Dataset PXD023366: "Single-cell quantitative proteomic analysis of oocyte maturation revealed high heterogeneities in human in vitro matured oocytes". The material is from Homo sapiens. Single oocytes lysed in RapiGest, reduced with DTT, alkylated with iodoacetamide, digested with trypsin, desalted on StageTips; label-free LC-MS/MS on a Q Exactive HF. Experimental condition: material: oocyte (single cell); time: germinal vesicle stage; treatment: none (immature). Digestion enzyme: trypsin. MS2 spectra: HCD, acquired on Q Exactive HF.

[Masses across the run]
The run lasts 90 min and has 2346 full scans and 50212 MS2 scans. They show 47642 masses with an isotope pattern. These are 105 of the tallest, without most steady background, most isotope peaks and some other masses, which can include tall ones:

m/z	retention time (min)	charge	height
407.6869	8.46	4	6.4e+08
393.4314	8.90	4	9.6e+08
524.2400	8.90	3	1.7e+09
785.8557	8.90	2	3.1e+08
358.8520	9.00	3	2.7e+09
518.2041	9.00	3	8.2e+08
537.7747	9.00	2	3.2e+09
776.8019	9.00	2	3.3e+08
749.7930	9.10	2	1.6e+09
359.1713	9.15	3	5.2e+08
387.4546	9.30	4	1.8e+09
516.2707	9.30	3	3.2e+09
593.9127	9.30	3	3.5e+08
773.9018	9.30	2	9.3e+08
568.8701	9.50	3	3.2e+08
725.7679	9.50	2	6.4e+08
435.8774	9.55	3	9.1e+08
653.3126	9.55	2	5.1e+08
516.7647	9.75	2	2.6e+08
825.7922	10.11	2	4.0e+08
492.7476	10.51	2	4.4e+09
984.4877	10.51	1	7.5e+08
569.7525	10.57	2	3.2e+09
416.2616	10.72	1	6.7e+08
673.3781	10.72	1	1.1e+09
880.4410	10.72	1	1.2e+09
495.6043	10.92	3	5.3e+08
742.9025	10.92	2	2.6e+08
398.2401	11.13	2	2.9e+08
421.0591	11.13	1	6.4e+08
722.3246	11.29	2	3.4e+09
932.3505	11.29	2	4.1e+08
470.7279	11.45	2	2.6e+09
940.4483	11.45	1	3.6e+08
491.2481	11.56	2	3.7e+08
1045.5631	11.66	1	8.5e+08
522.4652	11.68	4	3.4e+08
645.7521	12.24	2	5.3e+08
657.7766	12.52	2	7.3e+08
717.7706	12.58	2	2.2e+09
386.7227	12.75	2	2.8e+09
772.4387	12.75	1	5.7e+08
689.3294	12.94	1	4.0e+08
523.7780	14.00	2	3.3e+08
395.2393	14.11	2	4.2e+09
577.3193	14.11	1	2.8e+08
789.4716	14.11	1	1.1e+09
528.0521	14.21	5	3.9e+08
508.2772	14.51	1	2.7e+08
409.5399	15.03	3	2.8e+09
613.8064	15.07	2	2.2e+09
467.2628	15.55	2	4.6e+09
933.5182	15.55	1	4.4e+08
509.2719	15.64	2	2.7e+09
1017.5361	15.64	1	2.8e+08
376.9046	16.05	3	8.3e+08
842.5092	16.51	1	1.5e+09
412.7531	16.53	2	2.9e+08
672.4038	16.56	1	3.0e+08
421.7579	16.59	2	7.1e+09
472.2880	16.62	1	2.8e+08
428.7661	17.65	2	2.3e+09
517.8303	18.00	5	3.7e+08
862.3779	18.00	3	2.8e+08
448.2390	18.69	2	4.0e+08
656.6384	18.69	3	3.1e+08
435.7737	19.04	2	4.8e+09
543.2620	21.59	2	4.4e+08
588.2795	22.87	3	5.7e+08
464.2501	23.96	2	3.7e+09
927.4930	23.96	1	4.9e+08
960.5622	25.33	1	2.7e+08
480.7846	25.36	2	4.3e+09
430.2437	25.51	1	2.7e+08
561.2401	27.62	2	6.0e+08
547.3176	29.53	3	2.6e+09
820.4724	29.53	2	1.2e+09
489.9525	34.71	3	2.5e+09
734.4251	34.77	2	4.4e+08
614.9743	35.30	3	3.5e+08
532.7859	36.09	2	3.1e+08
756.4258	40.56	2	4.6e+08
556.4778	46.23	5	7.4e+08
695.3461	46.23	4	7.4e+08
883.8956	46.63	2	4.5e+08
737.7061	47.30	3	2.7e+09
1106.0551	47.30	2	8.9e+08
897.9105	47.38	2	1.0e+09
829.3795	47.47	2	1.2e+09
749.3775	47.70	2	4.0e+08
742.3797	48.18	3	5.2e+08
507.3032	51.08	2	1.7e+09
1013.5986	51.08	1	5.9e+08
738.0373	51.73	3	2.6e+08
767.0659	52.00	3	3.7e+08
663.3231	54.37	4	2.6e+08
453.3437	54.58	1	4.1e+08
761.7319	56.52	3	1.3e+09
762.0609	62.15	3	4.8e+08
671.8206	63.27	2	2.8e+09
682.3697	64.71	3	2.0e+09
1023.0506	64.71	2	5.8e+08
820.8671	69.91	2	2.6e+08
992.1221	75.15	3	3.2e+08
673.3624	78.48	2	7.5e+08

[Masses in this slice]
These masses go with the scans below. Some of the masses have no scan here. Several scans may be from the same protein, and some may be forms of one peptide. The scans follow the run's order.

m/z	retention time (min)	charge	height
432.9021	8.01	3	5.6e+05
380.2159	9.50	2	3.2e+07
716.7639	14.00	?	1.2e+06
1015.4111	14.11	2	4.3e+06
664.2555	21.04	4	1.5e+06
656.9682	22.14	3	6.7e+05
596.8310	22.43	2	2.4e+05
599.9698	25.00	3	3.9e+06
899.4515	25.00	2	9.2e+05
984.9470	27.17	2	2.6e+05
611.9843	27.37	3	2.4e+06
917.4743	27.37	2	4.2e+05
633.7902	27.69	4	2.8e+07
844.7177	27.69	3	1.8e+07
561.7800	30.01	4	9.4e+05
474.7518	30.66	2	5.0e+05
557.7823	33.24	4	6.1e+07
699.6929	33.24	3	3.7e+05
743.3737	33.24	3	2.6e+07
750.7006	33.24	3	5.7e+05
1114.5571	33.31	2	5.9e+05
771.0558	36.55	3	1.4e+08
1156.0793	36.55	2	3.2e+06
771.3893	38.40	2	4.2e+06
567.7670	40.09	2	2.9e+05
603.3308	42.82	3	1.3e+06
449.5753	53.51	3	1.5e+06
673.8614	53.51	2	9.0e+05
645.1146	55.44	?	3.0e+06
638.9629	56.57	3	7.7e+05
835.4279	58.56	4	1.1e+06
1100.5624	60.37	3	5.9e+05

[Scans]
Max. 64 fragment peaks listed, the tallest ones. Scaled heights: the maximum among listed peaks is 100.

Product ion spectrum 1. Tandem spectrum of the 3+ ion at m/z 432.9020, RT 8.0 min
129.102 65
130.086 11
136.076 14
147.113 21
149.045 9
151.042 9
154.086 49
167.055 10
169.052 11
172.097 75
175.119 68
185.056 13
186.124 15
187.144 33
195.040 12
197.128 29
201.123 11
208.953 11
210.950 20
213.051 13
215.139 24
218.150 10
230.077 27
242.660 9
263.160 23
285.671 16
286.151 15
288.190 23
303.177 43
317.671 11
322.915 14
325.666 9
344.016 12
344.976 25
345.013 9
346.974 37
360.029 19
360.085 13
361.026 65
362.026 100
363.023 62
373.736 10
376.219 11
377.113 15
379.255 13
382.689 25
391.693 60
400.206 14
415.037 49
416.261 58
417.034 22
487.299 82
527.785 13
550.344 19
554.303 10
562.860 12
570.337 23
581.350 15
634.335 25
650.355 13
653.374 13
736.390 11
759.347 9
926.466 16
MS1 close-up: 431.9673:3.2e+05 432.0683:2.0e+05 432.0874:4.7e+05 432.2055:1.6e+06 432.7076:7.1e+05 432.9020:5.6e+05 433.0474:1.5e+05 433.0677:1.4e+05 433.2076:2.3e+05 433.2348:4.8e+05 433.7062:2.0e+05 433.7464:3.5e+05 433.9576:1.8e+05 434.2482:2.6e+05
Fragment annotation:
  175.119 y_1 +R
  581.350 y_5
  926.466 y_8 +DTE
  527.785 y_9^2 +K
  215.139 a_2
Proposed peptide: IEKDTEGHLVR
P(correct): 90%
Other candidates: nothing close
Likely interfering peptide: DNM(+15.99)ALQR, charge 2, m/z 432.21; its peaks: b_2 230.077, y_2 303.177, b_3 377.113, y_3 416.261, y_4 487.299, y_5 634.335

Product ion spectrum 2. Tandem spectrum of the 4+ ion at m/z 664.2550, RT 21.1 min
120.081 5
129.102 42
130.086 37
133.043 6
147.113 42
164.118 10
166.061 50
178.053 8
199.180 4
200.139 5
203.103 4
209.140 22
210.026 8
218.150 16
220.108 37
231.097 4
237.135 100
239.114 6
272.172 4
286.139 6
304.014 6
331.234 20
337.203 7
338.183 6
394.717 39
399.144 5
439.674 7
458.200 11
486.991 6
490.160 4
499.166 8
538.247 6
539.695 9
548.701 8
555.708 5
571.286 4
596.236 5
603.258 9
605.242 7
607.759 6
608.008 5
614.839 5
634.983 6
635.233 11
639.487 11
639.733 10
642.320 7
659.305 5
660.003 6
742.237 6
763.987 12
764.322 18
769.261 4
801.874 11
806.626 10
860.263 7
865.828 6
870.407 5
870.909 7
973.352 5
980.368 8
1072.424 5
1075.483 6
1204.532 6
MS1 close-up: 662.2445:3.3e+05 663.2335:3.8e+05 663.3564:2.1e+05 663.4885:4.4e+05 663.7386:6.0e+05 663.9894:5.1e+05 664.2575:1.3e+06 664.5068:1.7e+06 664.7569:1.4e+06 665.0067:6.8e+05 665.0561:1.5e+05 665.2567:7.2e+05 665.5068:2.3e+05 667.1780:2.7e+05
Fragment annotation: none
Proposed peptide: no confident match

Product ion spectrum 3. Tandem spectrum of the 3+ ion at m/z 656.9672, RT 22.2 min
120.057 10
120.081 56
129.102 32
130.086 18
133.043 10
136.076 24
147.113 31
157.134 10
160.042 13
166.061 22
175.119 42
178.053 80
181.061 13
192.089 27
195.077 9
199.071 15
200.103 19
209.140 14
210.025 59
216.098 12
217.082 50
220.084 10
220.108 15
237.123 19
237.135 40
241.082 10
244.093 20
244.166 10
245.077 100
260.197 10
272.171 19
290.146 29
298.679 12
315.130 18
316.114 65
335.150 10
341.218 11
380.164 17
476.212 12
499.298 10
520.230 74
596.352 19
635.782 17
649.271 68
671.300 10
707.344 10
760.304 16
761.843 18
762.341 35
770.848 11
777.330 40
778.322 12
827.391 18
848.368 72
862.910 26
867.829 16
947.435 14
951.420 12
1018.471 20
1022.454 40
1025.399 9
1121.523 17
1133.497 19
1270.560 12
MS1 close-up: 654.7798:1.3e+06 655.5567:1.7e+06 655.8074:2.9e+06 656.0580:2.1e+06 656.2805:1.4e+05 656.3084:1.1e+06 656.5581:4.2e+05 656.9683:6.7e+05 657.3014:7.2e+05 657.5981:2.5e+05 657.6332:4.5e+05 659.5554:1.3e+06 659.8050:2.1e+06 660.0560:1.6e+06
Fragment annotation:
  175.119 y_1 +R
  335.150 y_2 +C(+57.02)
  520.230 y_4 +GQ
  649.271 y_5 +E
  777.330 y_6 +Q
  848.368 y_7 +A
  947.435 y_8 +V
  1018.471 y_9 +A
  1133.497 y_10 +D
  1270.560 y_11 +H
  635.782 y_11^2
  671.300 y_12^2 +A
  770.848 y_14^2 +QA
  827.391 y_15^2 +I
  862.910 y_16^2 +A
  245.077 b_2 +N(+0.98)E
  316.114 b_3 +A
  951.420 b_9
  476.212 b_9^2
  1022.454 b_10 +A
  1121.523 b_11 +V
  760.304 y_6-17
  380.164 y_6-18^2
  761.843 y_14-18^2
  762.341 y_14-17^2
  217.082 a_2
  200.103 int(QA)
  315.130 int(QEG)
  133.043 C(cam) immonium
Proposed peptide: N(+0.98)EAIQAAHDAVAQEGQC(+57.02)R
P(correct): 95%
Other candidates: nothing close

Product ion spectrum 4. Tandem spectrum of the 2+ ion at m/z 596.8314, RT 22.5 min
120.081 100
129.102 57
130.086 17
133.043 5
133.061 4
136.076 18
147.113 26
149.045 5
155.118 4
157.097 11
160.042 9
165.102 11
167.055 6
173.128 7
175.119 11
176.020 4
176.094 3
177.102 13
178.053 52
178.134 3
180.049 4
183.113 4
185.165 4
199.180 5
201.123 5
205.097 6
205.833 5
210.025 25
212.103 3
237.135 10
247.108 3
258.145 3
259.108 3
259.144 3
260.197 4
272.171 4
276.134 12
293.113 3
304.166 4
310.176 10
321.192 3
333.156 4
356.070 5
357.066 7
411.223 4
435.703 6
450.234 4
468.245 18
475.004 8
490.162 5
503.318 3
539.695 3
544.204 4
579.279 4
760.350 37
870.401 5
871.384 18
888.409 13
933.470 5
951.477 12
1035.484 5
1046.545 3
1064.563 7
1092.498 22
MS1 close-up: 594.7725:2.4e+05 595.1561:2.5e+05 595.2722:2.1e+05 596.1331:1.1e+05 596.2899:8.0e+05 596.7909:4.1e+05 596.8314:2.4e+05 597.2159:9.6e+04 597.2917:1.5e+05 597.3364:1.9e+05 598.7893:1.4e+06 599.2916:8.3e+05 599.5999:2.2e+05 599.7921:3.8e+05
Fragment annotation:
  147.113 y_1 +K
  260.197 y_2 +L
  503.318 y_5 +GSV
  951.477 y_9
  1064.563 y_10 +L
  933.470 b_9
  1046.545 b_10 +L
  129.102 y_1-18
  130.086 y_1-17
  120.081 F immonium
Proposed peptide: KLGFEDGSVLK
P(correct): 70%
Other candidates: nothing close

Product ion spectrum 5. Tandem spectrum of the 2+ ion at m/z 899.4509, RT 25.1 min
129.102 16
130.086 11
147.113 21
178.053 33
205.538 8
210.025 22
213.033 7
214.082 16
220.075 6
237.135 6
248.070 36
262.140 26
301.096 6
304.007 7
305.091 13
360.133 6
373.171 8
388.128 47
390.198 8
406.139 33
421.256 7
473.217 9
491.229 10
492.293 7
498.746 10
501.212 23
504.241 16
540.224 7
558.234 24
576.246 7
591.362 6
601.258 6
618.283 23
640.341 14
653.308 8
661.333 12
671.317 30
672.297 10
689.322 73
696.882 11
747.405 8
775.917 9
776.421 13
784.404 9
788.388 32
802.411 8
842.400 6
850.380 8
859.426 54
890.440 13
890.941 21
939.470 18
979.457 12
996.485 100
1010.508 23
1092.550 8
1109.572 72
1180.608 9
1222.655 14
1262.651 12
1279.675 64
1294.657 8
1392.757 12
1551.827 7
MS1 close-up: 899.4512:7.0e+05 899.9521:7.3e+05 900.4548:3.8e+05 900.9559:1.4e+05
Fragment annotation:
  147.113 y_1 +K
  262.140 y_2 +D
  390.198 y_3 +Q
  504.241 y_4 +N
  618.283 y_5 +N
  788.388 y_7 +VA
  859.426 y_8 +A
  996.485 y_9 +H
  498.746 y_9^2
  1222.655 y_11 +LI
  1279.675 y_12 +G
  640.341 y_12^2
  1392.757 y_13 +I
  696.882 y_13^2
  747.405 y_14^2 +T
  775.917 y_15^2 +G
  248.070 b_2 +SC(+57.02)
  305.091 b_3 +G
  406.139 b_4 +T
  576.246 b_6 +IG
  689.322 b_7 +L
  802.411 b_8 +I
  939.470 b_9 +H
  1010.508 b_10 +A
  1109.572 b_11 +V
  1180.608 b_12 +A
  1294.657 b_13 +N
  129.102 y_1-18
  130.086 y_1-17
  373.171 y_3-17
  601.258 y_5-17
  672.297 y_6-17
  842.400 y_8-17
  979.457 y_9-17
  1092.550 y_10-17
  1262.651 y_12-17
  388.128 b_4-18
  501.212 b_5-18
  558.234 b_6-18
  671.317 b_7-18
  784.404 b_8-18
  220.075 a_2
  661.333 a_7
  890.440 p-18^2
  890.941 p-17^2
  421.256 int(GLIH)
  776.421 y_15^2 isotope
Proposed peptide: SC(+57.02)GTIGLIHAVANNQDK
P(correct): 99%
Other candidates: nothing close

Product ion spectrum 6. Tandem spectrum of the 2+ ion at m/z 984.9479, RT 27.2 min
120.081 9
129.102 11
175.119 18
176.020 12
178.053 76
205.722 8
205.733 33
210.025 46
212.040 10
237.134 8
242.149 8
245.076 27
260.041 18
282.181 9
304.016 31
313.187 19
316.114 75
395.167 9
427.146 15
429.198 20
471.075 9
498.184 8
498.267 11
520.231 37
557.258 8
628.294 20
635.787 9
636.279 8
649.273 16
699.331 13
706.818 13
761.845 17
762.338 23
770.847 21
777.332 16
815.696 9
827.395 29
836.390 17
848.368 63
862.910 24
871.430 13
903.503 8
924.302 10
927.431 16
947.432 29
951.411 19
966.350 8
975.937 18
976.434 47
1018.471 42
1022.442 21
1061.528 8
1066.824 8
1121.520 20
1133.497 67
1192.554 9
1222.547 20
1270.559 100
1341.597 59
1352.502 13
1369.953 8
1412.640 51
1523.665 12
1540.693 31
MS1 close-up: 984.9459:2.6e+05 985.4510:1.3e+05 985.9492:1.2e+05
The same neutral mass as scan 3, at another charge, but 5 min later. The peaks in common include that scan's y_8, y_9, y_10, y_11, y_11^2, y_14^2, y_15^2 and y_16^2.
Fragment annotation:
  175.119 y_1 +R
  520.231 y_4 +GQC(+57.02)
  649.273 y_5 +E
  777.332 y_6 +Q
  848.368 y_7 +A
  947.432 y_8 +V
  1018.471 y_9 +A
  1133.497 y_10 +D
  1270.559 y_11 +H
  635.787 y_11^2
  1341.597 y_12 +A
  1412.640 y_13 +A
  706.818 y_13^2
  1540.693 y_14 +Q
  770.847 y_14^2
  827.395 y_15^2 +I
  862.910 y_16^2 +A
  927.431 y_17^2 +E
  245.076 b_2 +N(+0.98)E
  316.114 b_3 +A
  429.198 b_4 +I
  557.258 b_5 +Q
  628.294 b_6 +A
  699.331 b_7 +A
  836.390 b_8 +H
  951.411 b_9 +D
  1022.442 b_10 +A
  1121.520 b_11 +V
  1192.554 b_12 +A
  1523.665 y_14-17
  761.845 y_14-18^2
  762.338 y_14-17^2
  975.937 p-18^2
  976.434 p-17^2
  242.149 int(IQ)
  313.187 int(AIQ)
  395.167 int(AAHD)
Proposed peptide: N(+0.98)EAIQAAHDAVAQEGQC(+57.02)R
P(correct): 99%
Other candidates: nothing close

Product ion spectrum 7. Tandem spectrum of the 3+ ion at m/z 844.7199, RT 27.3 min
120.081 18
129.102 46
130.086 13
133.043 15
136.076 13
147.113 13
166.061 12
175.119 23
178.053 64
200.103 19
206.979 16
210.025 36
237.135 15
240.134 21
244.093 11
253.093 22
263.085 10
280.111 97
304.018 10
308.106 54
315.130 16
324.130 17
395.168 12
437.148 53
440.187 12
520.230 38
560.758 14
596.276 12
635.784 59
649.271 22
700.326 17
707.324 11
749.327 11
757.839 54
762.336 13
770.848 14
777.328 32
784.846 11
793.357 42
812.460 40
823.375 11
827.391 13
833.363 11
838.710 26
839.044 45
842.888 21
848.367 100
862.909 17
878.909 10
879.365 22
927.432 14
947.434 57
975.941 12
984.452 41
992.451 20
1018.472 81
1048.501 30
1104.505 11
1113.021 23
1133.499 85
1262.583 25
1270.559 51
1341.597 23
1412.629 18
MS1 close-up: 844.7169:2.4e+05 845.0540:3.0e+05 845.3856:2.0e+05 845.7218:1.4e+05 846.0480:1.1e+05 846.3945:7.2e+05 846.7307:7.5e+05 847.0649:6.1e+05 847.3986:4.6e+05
Relative to scan 6, the neutral mass is about 563.26 Da heavier. Shared peaks include scan 6's y_11, y_11^2, y_12, y_13, y_14^2, y_15^2, y_16^2 and y_17^2. Moved by the same mass: that scan's b_3 to 879.365 (b_7 here), b_4 to 992.451 (b_8 here), b_7 to 1262.583 (b_11 here).
Fragment annotation:
  175.119 y_1 +R
  520.230 y_4 +GQC(+57.02)
  649.271 y_5 +E
  777.328 y_6 +Q
  848.367 y_7 +A
  947.434 y_8 +V
  1018.472 y_9 +A
  1133.499 y_10 +D
  1270.559 y_11 +H
  635.784 y_11^2
  1341.597 y_12 +A
  1412.629 y_13 +A
  770.848 y_14^2 +Q
  827.391 y_15^2 +I
  862.909 y_16^2 +A
  927.432 y_17^2 +E
  984.452 y_18^2 +N
  1048.501 y_19^2 +K
  1113.021 y_20^2 +E
  308.106 b_2 +C(+57.02)F
  437.148 b_3 +E
  879.365 b_7
  440.187 b_7^2
  992.451 b_8 +I
  560.758 b_9^2 +Q
  596.276 b_10^2 +A
  1262.583 b_11 +A
  700.326 b_12^2 +H
  757.839 b_13^2 +D
  793.357 b_14^2 +A
  842.888 b_15^2 +V
  762.336 y_14-17^2
  975.941 y_18-17^2
  1104.505 y_20-17^2
  749.327 b_13-17^2
  784.846 b_14-17^2
  133.043 a_1
  280.111 a_2
  838.710 p-18^3
  839.044 p-17^3
  200.103 int(QA)
  244.093 int(NE)
  253.093 int(HD)
  315.130 int(NEA)
  324.130 int(AHD)
  395.168 int(AAHD)
  120.081 F immonium
Proposed peptide: C(+57.02)FEKNEAIQAAHDAVAQEGQC(+57.02)R
P(correct): 99%
Other candidates: nothing close

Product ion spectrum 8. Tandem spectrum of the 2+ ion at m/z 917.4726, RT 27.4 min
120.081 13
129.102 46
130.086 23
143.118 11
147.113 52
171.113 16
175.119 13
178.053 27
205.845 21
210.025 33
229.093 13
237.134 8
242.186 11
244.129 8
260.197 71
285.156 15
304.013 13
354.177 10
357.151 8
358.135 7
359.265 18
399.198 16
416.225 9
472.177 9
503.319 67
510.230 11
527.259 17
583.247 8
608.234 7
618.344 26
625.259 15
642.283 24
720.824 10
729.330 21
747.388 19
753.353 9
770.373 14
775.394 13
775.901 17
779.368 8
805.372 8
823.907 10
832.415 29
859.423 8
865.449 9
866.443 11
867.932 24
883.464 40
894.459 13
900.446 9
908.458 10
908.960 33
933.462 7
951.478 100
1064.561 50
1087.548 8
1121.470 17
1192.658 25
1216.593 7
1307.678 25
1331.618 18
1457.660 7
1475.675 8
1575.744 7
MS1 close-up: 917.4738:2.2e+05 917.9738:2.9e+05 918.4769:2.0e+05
Fragment annotation:
  147.113 y_1 +K
  260.197 y_2 +L
  359.265 y_3 +V
  503.319 y_5 +GS
  618.344 y_6 +D
  747.388 y_7 +E
  894.459 y_8 +F
  951.478 y_9 +G
  1064.561 y_10 +L
  1192.658 y_11 +K
  1307.678 y_12 +D
  775.394 y_14^2 +NQ
  832.415 y_15^2 +N
  867.932 y_16^2 +A
  171.113 b_2 +VA
  285.156 b_3 +N
  399.198 b_4 +N
  527.259 b_5 +Q
  642.283 b_6 +D
  770.373 b_7 +K
  883.464 b_8 +L
  1087.548 b_10 +GF
  1216.593 b_11 +E
  1331.618 b_12 +D
  1475.675 b_14 +GS
  129.102 y_1-18
  130.086 y_1-17
  242.186 y_2-18
  933.462 y_9-18
  823.907 y_15-17^2
  859.423 y_16-17^2
  510.230 b_5-17
  625.259 b_6-17
  753.353 b_7-17
  865.449 b_8-18
  866.443 b_8-17
  1457.660 b_14-18
  729.330 b_14-18^2
  779.368 b_15-17^2
  143.118 a_2
  908.458 p-18^2
  908.960 p-17^2
  229.093 int(NN)
  244.129 int(DK)
  357.151 int(NNQ)
  358.135 int(NQD)
  472.177 int(NNQD)
  120.081 F immonium
  775.901 y_14^2 isotope
Proposed peptide: VANNQDKLGFEDGSVLK
P(correct): 99%
Other candidates: nothing close

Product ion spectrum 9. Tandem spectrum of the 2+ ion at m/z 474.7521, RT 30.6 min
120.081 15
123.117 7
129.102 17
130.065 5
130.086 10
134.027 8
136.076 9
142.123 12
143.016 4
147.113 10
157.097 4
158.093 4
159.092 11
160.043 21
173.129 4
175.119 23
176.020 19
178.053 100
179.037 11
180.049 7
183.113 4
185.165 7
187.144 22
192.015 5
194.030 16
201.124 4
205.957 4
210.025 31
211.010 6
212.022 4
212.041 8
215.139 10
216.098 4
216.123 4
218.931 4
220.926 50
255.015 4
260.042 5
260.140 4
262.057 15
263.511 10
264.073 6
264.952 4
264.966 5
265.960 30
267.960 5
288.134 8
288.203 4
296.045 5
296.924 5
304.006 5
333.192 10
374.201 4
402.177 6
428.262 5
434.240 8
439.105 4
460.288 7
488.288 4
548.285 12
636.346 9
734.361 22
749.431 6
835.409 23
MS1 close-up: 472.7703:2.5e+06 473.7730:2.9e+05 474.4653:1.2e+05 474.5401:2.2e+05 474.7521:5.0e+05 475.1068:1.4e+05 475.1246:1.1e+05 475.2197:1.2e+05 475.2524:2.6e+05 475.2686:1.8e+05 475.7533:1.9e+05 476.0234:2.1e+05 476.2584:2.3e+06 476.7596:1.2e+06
Fragment annotation:
  147.113 y_1 +K
  333.192 y_2 +W
  434.240 y_3 +T
  548.285 y_4 +N
  734.361 y_5 +W
  835.409 y_6 +T
  215.139 b_2 +IT
  129.102 y_1-18
  130.086 y_1-17
  187.144 a_2
  159.092 W immonium
Proposed peptide: ITWNTWK
P(correct): 99%
Other candidates: nothing close

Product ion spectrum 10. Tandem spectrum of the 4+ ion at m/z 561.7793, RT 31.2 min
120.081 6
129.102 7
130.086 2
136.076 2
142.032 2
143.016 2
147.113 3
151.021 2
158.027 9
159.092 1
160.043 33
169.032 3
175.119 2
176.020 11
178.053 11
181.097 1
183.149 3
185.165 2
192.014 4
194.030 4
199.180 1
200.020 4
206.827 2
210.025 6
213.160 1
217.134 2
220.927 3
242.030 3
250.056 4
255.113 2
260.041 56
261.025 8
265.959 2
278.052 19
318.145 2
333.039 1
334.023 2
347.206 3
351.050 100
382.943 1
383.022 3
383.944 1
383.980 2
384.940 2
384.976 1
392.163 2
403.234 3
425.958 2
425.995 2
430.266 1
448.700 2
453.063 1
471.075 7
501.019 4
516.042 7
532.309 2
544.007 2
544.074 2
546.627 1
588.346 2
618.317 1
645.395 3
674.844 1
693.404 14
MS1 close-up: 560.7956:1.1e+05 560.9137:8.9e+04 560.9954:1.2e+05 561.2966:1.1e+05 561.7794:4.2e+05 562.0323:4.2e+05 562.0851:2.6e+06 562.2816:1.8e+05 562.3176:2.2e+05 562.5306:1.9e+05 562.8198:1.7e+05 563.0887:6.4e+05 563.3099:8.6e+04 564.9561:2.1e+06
Fragment annotation:
  147.113 y_1 +K
  532.309 y_5
  645.395 y_6 +L
  430.266 y_8^2 +TL
  618.317 y_18^3
  392.163 b_3 +M(+15.99)PF
  129.102 y_1-18
  130.086 y_1-17
  181.097 b_2-64
  120.081 F immonium
Proposed peptide: M(+15.99)PFPVNHGASSEDTLLKDAAK
P(correct): 90%
Other candidates: nothing close

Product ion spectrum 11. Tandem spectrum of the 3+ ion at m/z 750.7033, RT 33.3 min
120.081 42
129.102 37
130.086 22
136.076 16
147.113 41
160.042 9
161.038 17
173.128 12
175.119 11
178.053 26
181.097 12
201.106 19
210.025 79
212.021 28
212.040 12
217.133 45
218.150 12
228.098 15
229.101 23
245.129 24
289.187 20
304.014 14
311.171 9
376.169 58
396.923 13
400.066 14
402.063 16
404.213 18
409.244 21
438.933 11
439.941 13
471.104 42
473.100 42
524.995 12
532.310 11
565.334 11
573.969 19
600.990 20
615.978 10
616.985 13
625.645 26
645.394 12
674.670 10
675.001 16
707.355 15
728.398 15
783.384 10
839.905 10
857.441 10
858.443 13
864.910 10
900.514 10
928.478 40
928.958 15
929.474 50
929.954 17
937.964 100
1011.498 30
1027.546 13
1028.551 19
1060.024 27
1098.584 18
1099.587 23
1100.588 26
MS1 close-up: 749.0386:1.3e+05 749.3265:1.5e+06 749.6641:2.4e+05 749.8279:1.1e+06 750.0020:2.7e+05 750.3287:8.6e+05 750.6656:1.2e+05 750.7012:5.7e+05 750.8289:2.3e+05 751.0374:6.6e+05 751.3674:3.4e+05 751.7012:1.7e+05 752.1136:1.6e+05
Compared with scan 10, this peptide measures about 6.00 Da heavier. The peaks in common include scan 10's y_1, y_5 and y_6.
Fragment annotation:
  147.113 y_1 +K
  218.150 y_2 +A
  289.187 y_3 +A
  404.213 y_4 +D
  532.310 y_5 +K
  645.394 y_6 +L
  839.905 y_16^2
  937.964 y_18^2 +PV
  625.645 y_18^3
  1011.498 y_19^2 +F
  674.670 y_19^3
  1060.024 y_20^2 +P
  229.101 b_2 +MP
  376.169 b_3 +F
  129.102 y_1-18
  130.086 y_1-17
  928.958 y_18-18^2
  201.106 a_2
  311.171 int(PVN)
  120.081 F immonium
  675.001 y_19^3 isotope
Proposed peptide: MPFPVNHGASSEDTLLKDAAK with a sodium ion in place of a proton (+21.982 Da) (unlocalised)
P(correct): 90%
Other candidates: nothing close

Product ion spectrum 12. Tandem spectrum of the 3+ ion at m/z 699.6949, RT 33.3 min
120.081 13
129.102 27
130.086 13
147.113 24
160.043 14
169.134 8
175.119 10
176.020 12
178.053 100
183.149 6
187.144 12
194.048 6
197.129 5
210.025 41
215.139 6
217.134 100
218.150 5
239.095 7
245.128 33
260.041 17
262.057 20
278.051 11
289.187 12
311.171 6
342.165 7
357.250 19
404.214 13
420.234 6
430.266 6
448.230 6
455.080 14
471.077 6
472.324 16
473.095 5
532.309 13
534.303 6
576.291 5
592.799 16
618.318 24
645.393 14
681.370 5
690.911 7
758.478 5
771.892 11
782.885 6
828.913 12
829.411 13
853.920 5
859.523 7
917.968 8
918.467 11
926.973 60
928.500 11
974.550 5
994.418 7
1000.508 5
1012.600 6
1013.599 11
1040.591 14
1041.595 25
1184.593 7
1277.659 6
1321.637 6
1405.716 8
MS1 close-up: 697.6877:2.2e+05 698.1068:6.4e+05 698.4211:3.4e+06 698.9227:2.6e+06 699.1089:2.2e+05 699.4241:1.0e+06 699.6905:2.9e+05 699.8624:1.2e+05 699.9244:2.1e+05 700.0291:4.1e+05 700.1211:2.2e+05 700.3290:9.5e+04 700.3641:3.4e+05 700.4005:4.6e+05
Compared with scan 10, the neutral mass is about 147.03 Da lighter. The peaks in common include scan 10's y_1, y_5, y_6, y_8^2 and y_18^3.
Fragment annotation:
  147.113 y_1 +K
  218.150 y_2 +A
  289.187 y_3 +A
  404.214 y_4 +D
  532.309 y_5 +K
  645.393 y_6 +L
  758.478 y_7 +L
  859.523 y_8 +T
  430.266 y_8^2
  974.550 y_9 +D
  1277.659 y_12 +SSE
  1405.716 y_14 +GA
  771.892 y_15^2 +H
  828.913 y_16^2 +N
  926.973 y_18^2 +PV
  618.318 y_18^3
  1000.508 y_19^2 +F
  245.128 b_2 +PF
  129.102 y_1-18
  130.086 y_1-17
  917.968 y_18-18^2
  918.467 y_18-17^2
  217.134 a_2
  169.134 int(PV-28)
  187.144 int(TL-28)
  197.129 int(PV)
  215.139 int(TL)
  311.171 int(PVN)
  448.230 int(PVNH)
  576.291 int(PVNHGA)
  120.081 F immonium
  829.411 y_16^2 isotope
Proposed peptide: PFPVNHGASSEDTLLKDAAK
P(correct): 99%
Other candidates: nothing close

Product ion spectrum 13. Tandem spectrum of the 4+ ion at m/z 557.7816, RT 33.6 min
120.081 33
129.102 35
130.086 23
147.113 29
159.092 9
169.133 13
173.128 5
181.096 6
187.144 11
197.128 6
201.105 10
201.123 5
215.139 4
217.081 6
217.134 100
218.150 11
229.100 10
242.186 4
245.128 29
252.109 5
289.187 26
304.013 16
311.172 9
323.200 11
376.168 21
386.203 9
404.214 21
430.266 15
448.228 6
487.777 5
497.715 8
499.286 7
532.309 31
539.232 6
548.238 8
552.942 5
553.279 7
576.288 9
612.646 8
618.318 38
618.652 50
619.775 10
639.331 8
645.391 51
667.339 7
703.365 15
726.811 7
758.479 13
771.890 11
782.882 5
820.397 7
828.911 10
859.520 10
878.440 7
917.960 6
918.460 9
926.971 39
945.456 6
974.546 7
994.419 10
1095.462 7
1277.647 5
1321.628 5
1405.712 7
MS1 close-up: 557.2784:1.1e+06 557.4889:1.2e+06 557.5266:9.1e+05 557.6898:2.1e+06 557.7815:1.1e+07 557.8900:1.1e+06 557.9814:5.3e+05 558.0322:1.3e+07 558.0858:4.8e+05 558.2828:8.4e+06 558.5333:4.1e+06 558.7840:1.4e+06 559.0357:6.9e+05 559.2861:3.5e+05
Relative to scan 10, this peptide measures about 15.99 Da lighter. The peaks in common include scan 10's y_1, y_5, y_6, y_8^2 and y_18^3. Shifted by that mass: scan 10's b_3 to 376.168.
Fragment annotation:
  147.113 y_1 +K
  218.150 y_2 +A
  289.187 y_3 +A
  404.214 y_4 +D
  532.309 y_5 +K
  645.391 y_6 +L
  323.200 y_6^2
  758.479 y_7 +L
  859.520 y_8 +T
  430.266 y_8^2
  974.546 y_9 +D
  487.777 y_9^2
  1277.647 y_12 +SSE
  639.331 y_12^2
  1405.712 y_14 +GA
  703.365 y_14^2
  771.890 y_15^2 +H
  828.911 y_16^2 +N
  552.942 y_16^3
  878.440 y_17^2 +V
  926.971 y_18^2 +P
  618.318 y_18^3
  667.339 y_19^3 +F
  229.100 b_2 +MP
  376.168 b_3 +F
  129.102 y_1-18
  130.086 y_1-17
  201.123 y_2-17
  386.203 y_4-18
  820.397 y_16-17^2
  917.960 y_18-18^2
  918.460 y_18-17^2
  726.811 b_14-18^2
  201.105 a_2
  553.279 p-18^4
  169.133 int(PV-28)
  187.144 int(TL-28)
  197.128 int(PV)
  215.139 int(TL)
  217.081 int(SE)
  217.134 int(PF-28)
  242.186 int(LK)
  245.128 int(PF)
  252.109 int(NH)
  311.172 int(PVN)
  448.228 int(PVNH)
  576.288 int(PVNHGA)
  120.081 F immonium
  618.652 y_18^3 isotope
Proposed peptide: MPFPVNHGASSEDTLLKDAAK
P(correct): 99%
Other candidates: nothing close

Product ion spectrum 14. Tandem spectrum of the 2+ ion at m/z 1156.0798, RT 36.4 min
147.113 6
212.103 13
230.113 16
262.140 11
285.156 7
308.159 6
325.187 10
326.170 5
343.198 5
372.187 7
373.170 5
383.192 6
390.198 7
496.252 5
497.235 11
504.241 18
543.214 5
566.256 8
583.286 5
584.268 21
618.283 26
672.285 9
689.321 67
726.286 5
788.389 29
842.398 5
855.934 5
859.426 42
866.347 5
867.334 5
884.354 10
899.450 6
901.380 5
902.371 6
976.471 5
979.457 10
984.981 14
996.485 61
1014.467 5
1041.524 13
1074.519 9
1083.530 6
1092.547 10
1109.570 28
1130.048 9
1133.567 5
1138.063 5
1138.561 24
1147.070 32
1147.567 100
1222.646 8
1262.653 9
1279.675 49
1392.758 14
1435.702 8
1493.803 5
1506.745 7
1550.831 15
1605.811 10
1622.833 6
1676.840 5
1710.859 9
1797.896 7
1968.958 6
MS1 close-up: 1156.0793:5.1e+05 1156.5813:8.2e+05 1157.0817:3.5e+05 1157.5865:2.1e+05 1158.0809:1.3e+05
Relative to scan 5, this peptide measures about 513.26 Da heavier. Recurring here: scan 5's y_4, y_5, y_7, y_8, y_9, y_11, y_12 and y_13. Moved by the same mass: scan 5's b_11 to 1622.833 (b_16 here).
Fragment annotation:
  147.113 y_1 +K
  262.140 y_2 +D
  390.198 y_3 +Q
  504.241 y_4 +N
  618.283 y_5 +N
  689.321 y_6 +A
  788.389 y_7 +V
  859.426 y_8 +A
  996.485 y_9 +H
  1109.570 y_10 +I
  1222.646 y_11 +L
  1279.675 y_12 +G
  1392.758 y_13 +I
  1493.803 y_14 +T
  1550.831 y_15 +G
  1710.859 y_16 +C(+57.02)
  855.934 y_16^2
  1797.896 y_17 +S
  899.450 y_17^2
  1968.958 y_19 +GN
  984.981 y_19^2
  1041.524 y_20^2 +I
  230.113 b_2 +QT
  343.198 b_3 +I
  1622.833 b_16
  372.187 y_3-18
  373.170 y_3-17
  842.398 y_8-17
  979.457 y_9-17
  1092.547 y_10-17
  1262.653 y_12-17
  976.471 y_19-17^2
  1083.530 y_21-17^2
  212.103 b_2-18
  325.187 b_3-18
  326.170 b_3-17
  383.192 b_4-17
  496.252 b_5-18
  497.235 b_5-17
  583.286 b_6-18
  584.268 b_6-17
  901.380 b_9-18
  902.371 b_9-17
  1014.467 b_10-18
  1435.702 b_14-17
  1506.745 b_15-17
  1605.811 b_16-17
  1676.840 b_17-17
  1074.519 b_21-17^2
  1147.070 p-18^2
  1147.567 p-17^2
  285.156 int(IGN)
Proposed peptide: QTIGNSC(+57.02)GTIGLIHAVANNQDK
P(correct): 99%
Other candidates: nothing close

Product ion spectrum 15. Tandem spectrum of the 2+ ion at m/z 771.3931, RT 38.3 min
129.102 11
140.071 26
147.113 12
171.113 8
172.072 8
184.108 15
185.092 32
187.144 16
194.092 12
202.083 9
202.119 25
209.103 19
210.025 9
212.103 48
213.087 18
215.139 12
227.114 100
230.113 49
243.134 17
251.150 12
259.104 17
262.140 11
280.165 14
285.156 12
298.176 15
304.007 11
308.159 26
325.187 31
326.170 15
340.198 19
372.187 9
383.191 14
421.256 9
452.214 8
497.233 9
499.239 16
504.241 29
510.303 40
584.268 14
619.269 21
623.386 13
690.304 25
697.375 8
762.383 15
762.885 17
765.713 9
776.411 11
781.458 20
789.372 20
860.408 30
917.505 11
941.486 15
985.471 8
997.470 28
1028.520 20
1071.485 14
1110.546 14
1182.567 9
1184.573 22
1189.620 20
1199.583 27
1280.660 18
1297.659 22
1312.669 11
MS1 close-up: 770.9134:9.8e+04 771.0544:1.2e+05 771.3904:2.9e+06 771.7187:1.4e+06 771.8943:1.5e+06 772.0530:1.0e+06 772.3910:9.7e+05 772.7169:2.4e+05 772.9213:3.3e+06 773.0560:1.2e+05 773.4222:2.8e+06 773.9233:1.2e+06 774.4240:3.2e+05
Relative to scan 14, the neutral mass is about 769.37 Da lighter. Shared peaks include that scan's b_2. Moved by the same mass: scan 14's y_9 to 227.114 (y_2 here), y_10 to 340.198 (y_3 here), y_12 to 510.303 (y_5 here), y_13 to 623.386 (y_6 here), y_15 to 781.458 (y_8 here).
Fragment annotation:
  227.114 y_2 +HA
  340.198 y_3 +I
  510.303 y_5 +GL
  623.386 y_6 +I
  781.458 y_8 +GT
  941.486 y_9 +C(+57.02)
  1028.520 y_10 +S
  1199.583 y_12 +GN
  1312.669 y_13 +I
  230.113 b_2 +QT
  209.103 y_2-18
  1182.567 y_12-17
  212.103 b_2-18
  213.087 b_2-17
  325.187 b_3-18
  326.170 b_3-17
  383.191 b_4-17
  497.233 b_5-17
  584.268 b_6-17
  1071.485 b_11-18
  1184.573 b_12-18
  1297.659 b_13-18
  202.119 a_2
  762.383 p-18^2
  171.113 int(IG)
  172.072 int(GN)
  187.144 int(TI-28)
  202.083 int(NS)
  215.139 int(TI)
  251.150 int(IH)
  259.104 int(GNS)
  285.156 int(IGN)
  372.187 int(IGNS)
  421.256 int(GLIH)
  762.885 p-18^2 isotope
Proposed peptide: QTIGNSC(+57.02)GTIGLIHA
P(correct): 99%
Other candidates: nothing close

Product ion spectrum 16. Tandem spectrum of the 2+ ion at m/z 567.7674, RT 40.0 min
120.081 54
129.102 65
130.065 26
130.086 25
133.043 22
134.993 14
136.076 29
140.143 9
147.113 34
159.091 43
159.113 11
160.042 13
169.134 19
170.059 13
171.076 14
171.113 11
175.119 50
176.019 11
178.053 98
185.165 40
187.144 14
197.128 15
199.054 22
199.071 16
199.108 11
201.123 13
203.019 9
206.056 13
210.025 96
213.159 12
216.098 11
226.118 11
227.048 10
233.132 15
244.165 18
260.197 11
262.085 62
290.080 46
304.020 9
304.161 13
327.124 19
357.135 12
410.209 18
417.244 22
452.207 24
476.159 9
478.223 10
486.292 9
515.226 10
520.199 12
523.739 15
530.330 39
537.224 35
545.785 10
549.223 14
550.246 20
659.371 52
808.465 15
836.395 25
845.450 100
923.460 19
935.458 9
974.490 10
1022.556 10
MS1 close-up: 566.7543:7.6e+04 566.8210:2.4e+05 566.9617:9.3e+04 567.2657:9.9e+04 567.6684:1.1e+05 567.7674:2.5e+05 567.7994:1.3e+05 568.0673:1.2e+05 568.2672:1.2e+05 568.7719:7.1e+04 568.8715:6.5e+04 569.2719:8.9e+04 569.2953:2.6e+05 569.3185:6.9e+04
Fragment annotation:
  175.119 y_1 +R
  304.161 y_2 +E
  417.244 y_3 +L
  530.330 y_4 +L
  659.371 y_5 +E
  845.450 y_6 +W
  974.490 y_7 +E
  290.080 b_2 +C(+57.02)E
  476.159 b_3 +W
  133.043 a_1
  262.085 a_2
  159.091 W immonium
Proposed peptide: C(+57.02)EWELLER
P(correct): 99%
Other candidates: nothing close

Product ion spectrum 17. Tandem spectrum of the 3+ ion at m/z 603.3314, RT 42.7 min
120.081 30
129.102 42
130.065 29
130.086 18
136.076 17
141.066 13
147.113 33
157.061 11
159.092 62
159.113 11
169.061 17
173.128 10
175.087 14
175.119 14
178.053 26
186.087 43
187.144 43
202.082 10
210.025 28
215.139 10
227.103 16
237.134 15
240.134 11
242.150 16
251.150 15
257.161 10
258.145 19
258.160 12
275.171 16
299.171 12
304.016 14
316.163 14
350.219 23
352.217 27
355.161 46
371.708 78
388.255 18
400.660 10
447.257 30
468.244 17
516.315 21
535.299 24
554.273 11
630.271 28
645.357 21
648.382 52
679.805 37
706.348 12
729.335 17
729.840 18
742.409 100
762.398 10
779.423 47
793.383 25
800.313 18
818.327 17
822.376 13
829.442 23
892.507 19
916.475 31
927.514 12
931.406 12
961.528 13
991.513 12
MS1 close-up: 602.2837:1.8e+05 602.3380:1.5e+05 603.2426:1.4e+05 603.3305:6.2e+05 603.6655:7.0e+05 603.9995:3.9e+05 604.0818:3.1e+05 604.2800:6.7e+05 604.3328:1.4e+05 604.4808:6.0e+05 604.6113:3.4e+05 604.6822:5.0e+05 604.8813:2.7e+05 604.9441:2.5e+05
Fragment annotation:
  147.113 y_1 +K
  275.171 y_2 +Q
  388.255 y_3 +I
  516.315 y_4 +Q
  645.357 y_5 +E
  742.409 y_6 +P
  371.708 y_6^2
  829.442 y_7 +S
  916.475 y_8 +S
  186.087 b_2 +AN
  299.171 b_3 +I
  535.299 b_5 +VH
  648.382 b_6 +L
  779.423 b_7 +M
  892.507 b_8 +L
  129.102 y_1-18
  130.086 y_1-17
  257.161 y_2-18
  258.145 y_2-17
  169.061 b_2-17
  762.398 b_7-17
  961.528 b_9-18
  227.103 int(PE)
  237.134 int(VH)
  242.150 int(QI)
  251.150 int(HL)
  350.219 int(IVH)
  355.161 int(PEQ)
  468.244 int(PEQI)
Proposed peptide: ANIVHLMLSSPEQIQK
P(correct): 99%
Other candidates: nothing close

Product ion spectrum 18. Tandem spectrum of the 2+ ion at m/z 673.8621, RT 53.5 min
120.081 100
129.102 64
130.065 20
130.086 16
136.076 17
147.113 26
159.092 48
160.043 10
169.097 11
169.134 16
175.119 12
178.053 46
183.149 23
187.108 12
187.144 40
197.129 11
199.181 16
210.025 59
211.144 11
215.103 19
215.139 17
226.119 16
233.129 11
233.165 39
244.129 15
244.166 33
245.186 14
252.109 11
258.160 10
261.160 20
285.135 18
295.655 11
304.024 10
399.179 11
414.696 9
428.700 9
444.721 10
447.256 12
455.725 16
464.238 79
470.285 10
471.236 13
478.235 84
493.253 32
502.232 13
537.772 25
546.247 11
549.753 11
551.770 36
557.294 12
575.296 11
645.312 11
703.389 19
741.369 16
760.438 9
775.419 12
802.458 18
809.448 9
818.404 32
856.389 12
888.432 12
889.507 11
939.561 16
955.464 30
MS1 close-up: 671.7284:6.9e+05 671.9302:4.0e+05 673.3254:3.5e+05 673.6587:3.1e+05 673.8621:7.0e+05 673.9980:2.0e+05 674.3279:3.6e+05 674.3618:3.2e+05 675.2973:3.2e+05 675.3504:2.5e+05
Fragment annotation:
  245.186 y_2 +IL
  215.103 b_2 +VD
  557.294 b_5 +DKV
  818.404 b_7 +NF
  955.464 b_8 +H
  478.235 b_8^2
  551.770 b_9^2 +F
  187.108 a_2
  399.179 int(NFH)
  546.247 int(NFHF)
  120.081 F immonium
Proposed peptide: VDDKVNFHFIL
P(correct): 99%
Other candidates: nothing close

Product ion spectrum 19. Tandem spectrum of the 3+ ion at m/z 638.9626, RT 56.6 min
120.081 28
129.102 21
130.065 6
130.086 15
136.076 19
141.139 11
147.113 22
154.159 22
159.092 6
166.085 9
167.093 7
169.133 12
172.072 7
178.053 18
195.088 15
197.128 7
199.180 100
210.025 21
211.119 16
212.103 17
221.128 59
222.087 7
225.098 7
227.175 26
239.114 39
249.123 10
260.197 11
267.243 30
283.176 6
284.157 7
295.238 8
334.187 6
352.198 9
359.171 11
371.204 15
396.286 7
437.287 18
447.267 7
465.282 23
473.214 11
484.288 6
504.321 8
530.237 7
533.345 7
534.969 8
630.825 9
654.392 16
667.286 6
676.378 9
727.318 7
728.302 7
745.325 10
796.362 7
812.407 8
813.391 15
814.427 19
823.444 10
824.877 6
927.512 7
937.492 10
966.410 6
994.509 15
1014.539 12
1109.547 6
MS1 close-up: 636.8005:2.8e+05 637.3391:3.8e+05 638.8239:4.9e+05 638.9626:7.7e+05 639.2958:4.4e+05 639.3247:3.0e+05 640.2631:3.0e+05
Fragment annotation:
  147.113 y_1 +K
  371.204 y_3 +SH
  484.288 y_4 +I
  654.392 y_6 +GL
  814.427 y_7 +C(+57.02)
  927.512 y_8 +L
  1014.539 y_9 +S
  249.123 b_2 +TF
  129.102 y_1-18
  130.086 y_1-17
  824.877 y_14-18^2
  359.171 b_3-18
  221.128 a_2
  120.081 F immonium
  136.076 Y immonium
Proposed peptide: TFQMDDYSLC(+57.02)GLISHK
P(correct): 99%
Other candidates: nothing close

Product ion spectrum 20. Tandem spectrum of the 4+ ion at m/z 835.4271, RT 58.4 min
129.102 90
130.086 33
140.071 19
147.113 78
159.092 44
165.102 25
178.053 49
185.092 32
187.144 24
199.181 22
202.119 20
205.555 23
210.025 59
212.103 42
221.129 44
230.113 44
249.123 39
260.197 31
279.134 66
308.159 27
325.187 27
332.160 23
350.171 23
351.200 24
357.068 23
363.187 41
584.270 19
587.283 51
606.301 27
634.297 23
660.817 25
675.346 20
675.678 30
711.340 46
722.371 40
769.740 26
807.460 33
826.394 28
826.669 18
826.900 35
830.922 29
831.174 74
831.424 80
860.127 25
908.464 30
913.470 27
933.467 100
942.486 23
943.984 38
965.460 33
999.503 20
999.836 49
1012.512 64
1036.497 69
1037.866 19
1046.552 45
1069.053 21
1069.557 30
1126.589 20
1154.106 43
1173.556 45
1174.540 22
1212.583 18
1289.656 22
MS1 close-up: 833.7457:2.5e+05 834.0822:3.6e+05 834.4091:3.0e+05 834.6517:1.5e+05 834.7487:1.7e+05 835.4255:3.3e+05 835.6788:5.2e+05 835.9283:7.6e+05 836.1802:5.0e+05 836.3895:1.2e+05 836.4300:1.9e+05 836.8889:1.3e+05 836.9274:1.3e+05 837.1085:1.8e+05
Fragment annotation:
  147.113 y_1 +K
  260.197 y_2 +L
  933.467 y_9
  1046.552 y_10 +L
  908.464 y_17^2
  943.984 y_18^2 +A
  1012.512 y_19^2 +H
  675.346 y_19^3
  1069.053 y_20^2 +I
  1154.106 y_22^2 +GL
  769.740 y_22^3
  860.127 y_25^3 +GTI
  913.470 y_26^3 +C(+57.02)
  942.486 y_27^3 +S
  999.503 y_29^3 +GN
  230.113 b_2 +QT
  129.102 y_1-18
  130.086 y_1-17
  212.103 b_2-18
  325.187 b_3-18
  584.270 b_6-17
  202.119 a_2
  830.922 p-18^4
  831.174 p-17^4
  675.678 y_19^3 isotope
  831.424 p-17^4 isotope
  999.836 y_29^3 isotope
  1069.557 y_20^2 isotope
Proposed peptide: QTIGNSC(+57.02)GTIGLIHAVANNQDKLGFED(-18.01)GSVLK
P(correct): 15%
Other candidates: QTIGNSC(+57.02)GTIGLIHAVANNQDKLGFEDGS(-18.01)VLK, probability 10%; QTIGNSC(+57.02)GTIGLIHAVANNQDKLGFE(-18.01)DGSVLK, probability 10%
Same sequence; the site is what is uncertain.

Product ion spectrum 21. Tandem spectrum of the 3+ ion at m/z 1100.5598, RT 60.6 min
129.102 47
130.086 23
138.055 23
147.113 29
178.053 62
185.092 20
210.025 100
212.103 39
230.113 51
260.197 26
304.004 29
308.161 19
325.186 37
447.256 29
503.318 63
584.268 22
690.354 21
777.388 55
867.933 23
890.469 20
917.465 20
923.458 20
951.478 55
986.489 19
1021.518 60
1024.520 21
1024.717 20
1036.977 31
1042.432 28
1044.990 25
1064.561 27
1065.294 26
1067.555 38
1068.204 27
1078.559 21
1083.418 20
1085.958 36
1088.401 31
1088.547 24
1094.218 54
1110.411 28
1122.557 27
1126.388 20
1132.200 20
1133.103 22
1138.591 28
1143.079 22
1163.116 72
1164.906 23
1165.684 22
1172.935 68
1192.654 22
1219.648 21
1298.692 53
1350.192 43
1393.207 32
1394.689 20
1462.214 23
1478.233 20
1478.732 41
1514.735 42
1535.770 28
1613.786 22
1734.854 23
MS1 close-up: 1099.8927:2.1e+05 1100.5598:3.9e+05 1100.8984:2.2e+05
Compared with scan 14, this peptide measures about 988.51 Da heavier. Recurring here: that scan's b_2 and y_1. Moved by the same mass, divided by the ion's charge: scan 14's y_16^2 to 1350.192 (y_26^2 here), y_20^2 to 1535.770 (y_30^2 here).
Fragment annotation:
  147.113 y_1 +K
  260.197 y_2 +L
  503.318 y_5 +GSV
  951.478 y_9
  1064.561 y_10 +L
  1192.654 y_11 +K
  1734.854 y_16
  867.933 y_16^2
  917.465 y_17^2 +V
  1021.518 y_19^2 +HA
  1163.116 y_22^2 +GLI
  1219.648 y_23^2 +I
  1298.692 y_25^2 +GT
  1350.192 y_26^2 +C
  1535.770 y_30^2
  230.113 b_2 +QT
  129.102 y_1-18
  130.086 y_1-17
  212.103 b_2-18
  325.186 b_3-18
  584.268 b_6-17
  1462.214 b_29-18^2
Proposed peptide: QTIGNSCGTIGLIHAVANNQDKLGFEDGSVLK
P(correct): 90%
Other candidates: nothing close

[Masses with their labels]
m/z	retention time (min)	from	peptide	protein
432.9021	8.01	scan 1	IEKDTEGHLVR	PDZK1
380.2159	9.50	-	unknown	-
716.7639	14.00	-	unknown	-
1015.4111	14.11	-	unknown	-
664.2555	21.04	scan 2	unknown	-
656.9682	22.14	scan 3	N(+0.98)EAIQAAHDAVAQEGQC(+57.02)R	UCHL1
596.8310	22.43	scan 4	KLGFEDGSVLK (uncertain)	UCHL1, if the peptide is right
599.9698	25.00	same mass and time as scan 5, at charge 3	SC(+57.02)GTIGLIHAVANNQDK	UCHL1
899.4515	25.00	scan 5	SC(+57.02)GTIGLIHAVANNQDK	UCHL1
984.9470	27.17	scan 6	N(+0.98)EAIQAAHDAVAQEGQC(+57.02)R	UCHL1
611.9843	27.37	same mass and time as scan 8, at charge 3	VANNQDKLGFEDGSVLK	UCHL1
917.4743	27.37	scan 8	VANNQDKLGFEDGSVLK	UCHL1
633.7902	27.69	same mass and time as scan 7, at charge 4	C(+57.02)FEKNEAIQAAHDAVAQEGQC(+57.02)R	UCHL1
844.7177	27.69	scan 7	C(+57.02)FEKNEAIQAAHDAVAQEGQC(+57.02)R	UCHL1
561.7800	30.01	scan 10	M(+15.99)PFPVNHGASSEDTLLKDAAK	UCHL1
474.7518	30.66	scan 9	ITWNTWK	NIF3L1
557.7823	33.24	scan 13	MPFPVNHGASSEDTLLKDAAK	UCHL1
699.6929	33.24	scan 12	PFPVNHGASSEDTLLKDAAK	UCHL1
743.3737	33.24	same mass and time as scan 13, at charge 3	MPFPVNHGASSEDTLLKDAAK	UCHL1
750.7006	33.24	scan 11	MPFPVNHGASSEDTLLKDAAK with a sodium ion in place of a proton (+21.982 Da) (unlocalised)	UCHL1
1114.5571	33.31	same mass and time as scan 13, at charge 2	MPFPVNHGASSEDTLLKDAAK	UCHL1
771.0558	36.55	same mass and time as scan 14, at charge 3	QTIGNSC(+57.02)GTIGLIHAVANNQDK	UCHL1
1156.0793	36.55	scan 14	QTIGNSC(+57.02)GTIGLIHAVANNQDK	UCHL1
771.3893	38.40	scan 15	QTIGNSC(+57.02)GTIGLIHA	UCHL1
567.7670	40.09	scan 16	C(+57.02)EWELLER	VWA5A
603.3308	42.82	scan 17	ANIVHLMLSSPEQIQK	CSE1L
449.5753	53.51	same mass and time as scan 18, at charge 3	VDDKVNFHFIL	UCHL1
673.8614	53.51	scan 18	VDDKVNFHFIL	UCHL1
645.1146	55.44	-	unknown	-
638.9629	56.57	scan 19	TFQMDDYSLC(+57.02)GLISHK	VWA5A
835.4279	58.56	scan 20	QTIGNSC(+57.02)GTIGLIHAVANNQDKLGFED(-18.01)GSVLK (only a guess)	UCHL1, if the peptide is right
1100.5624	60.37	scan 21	QTIGNSCGTIGLIHAVANNQDKLGFEDGSVLK	UCHL1

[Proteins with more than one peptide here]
- Scans 3, 5, 6, 7, 8, 10, 11, 12, 13, 14, 15, 18 and 21: 10 peptides of Ubiquitin carboxyl-terminal hydrolase isozyme L1 (UCHL1, P09936). These scans cover residues 84-115, 132-164 and 179-199 of its 223 residues. Scans 4 and 20 may belong here too.
- Scans 16 and 19: 2 peptides of von Willebrand factor A domain-containing protein 5A (VWA5A, O00534). These scans cover residues 654-669 and 743-750 of its 786 residues.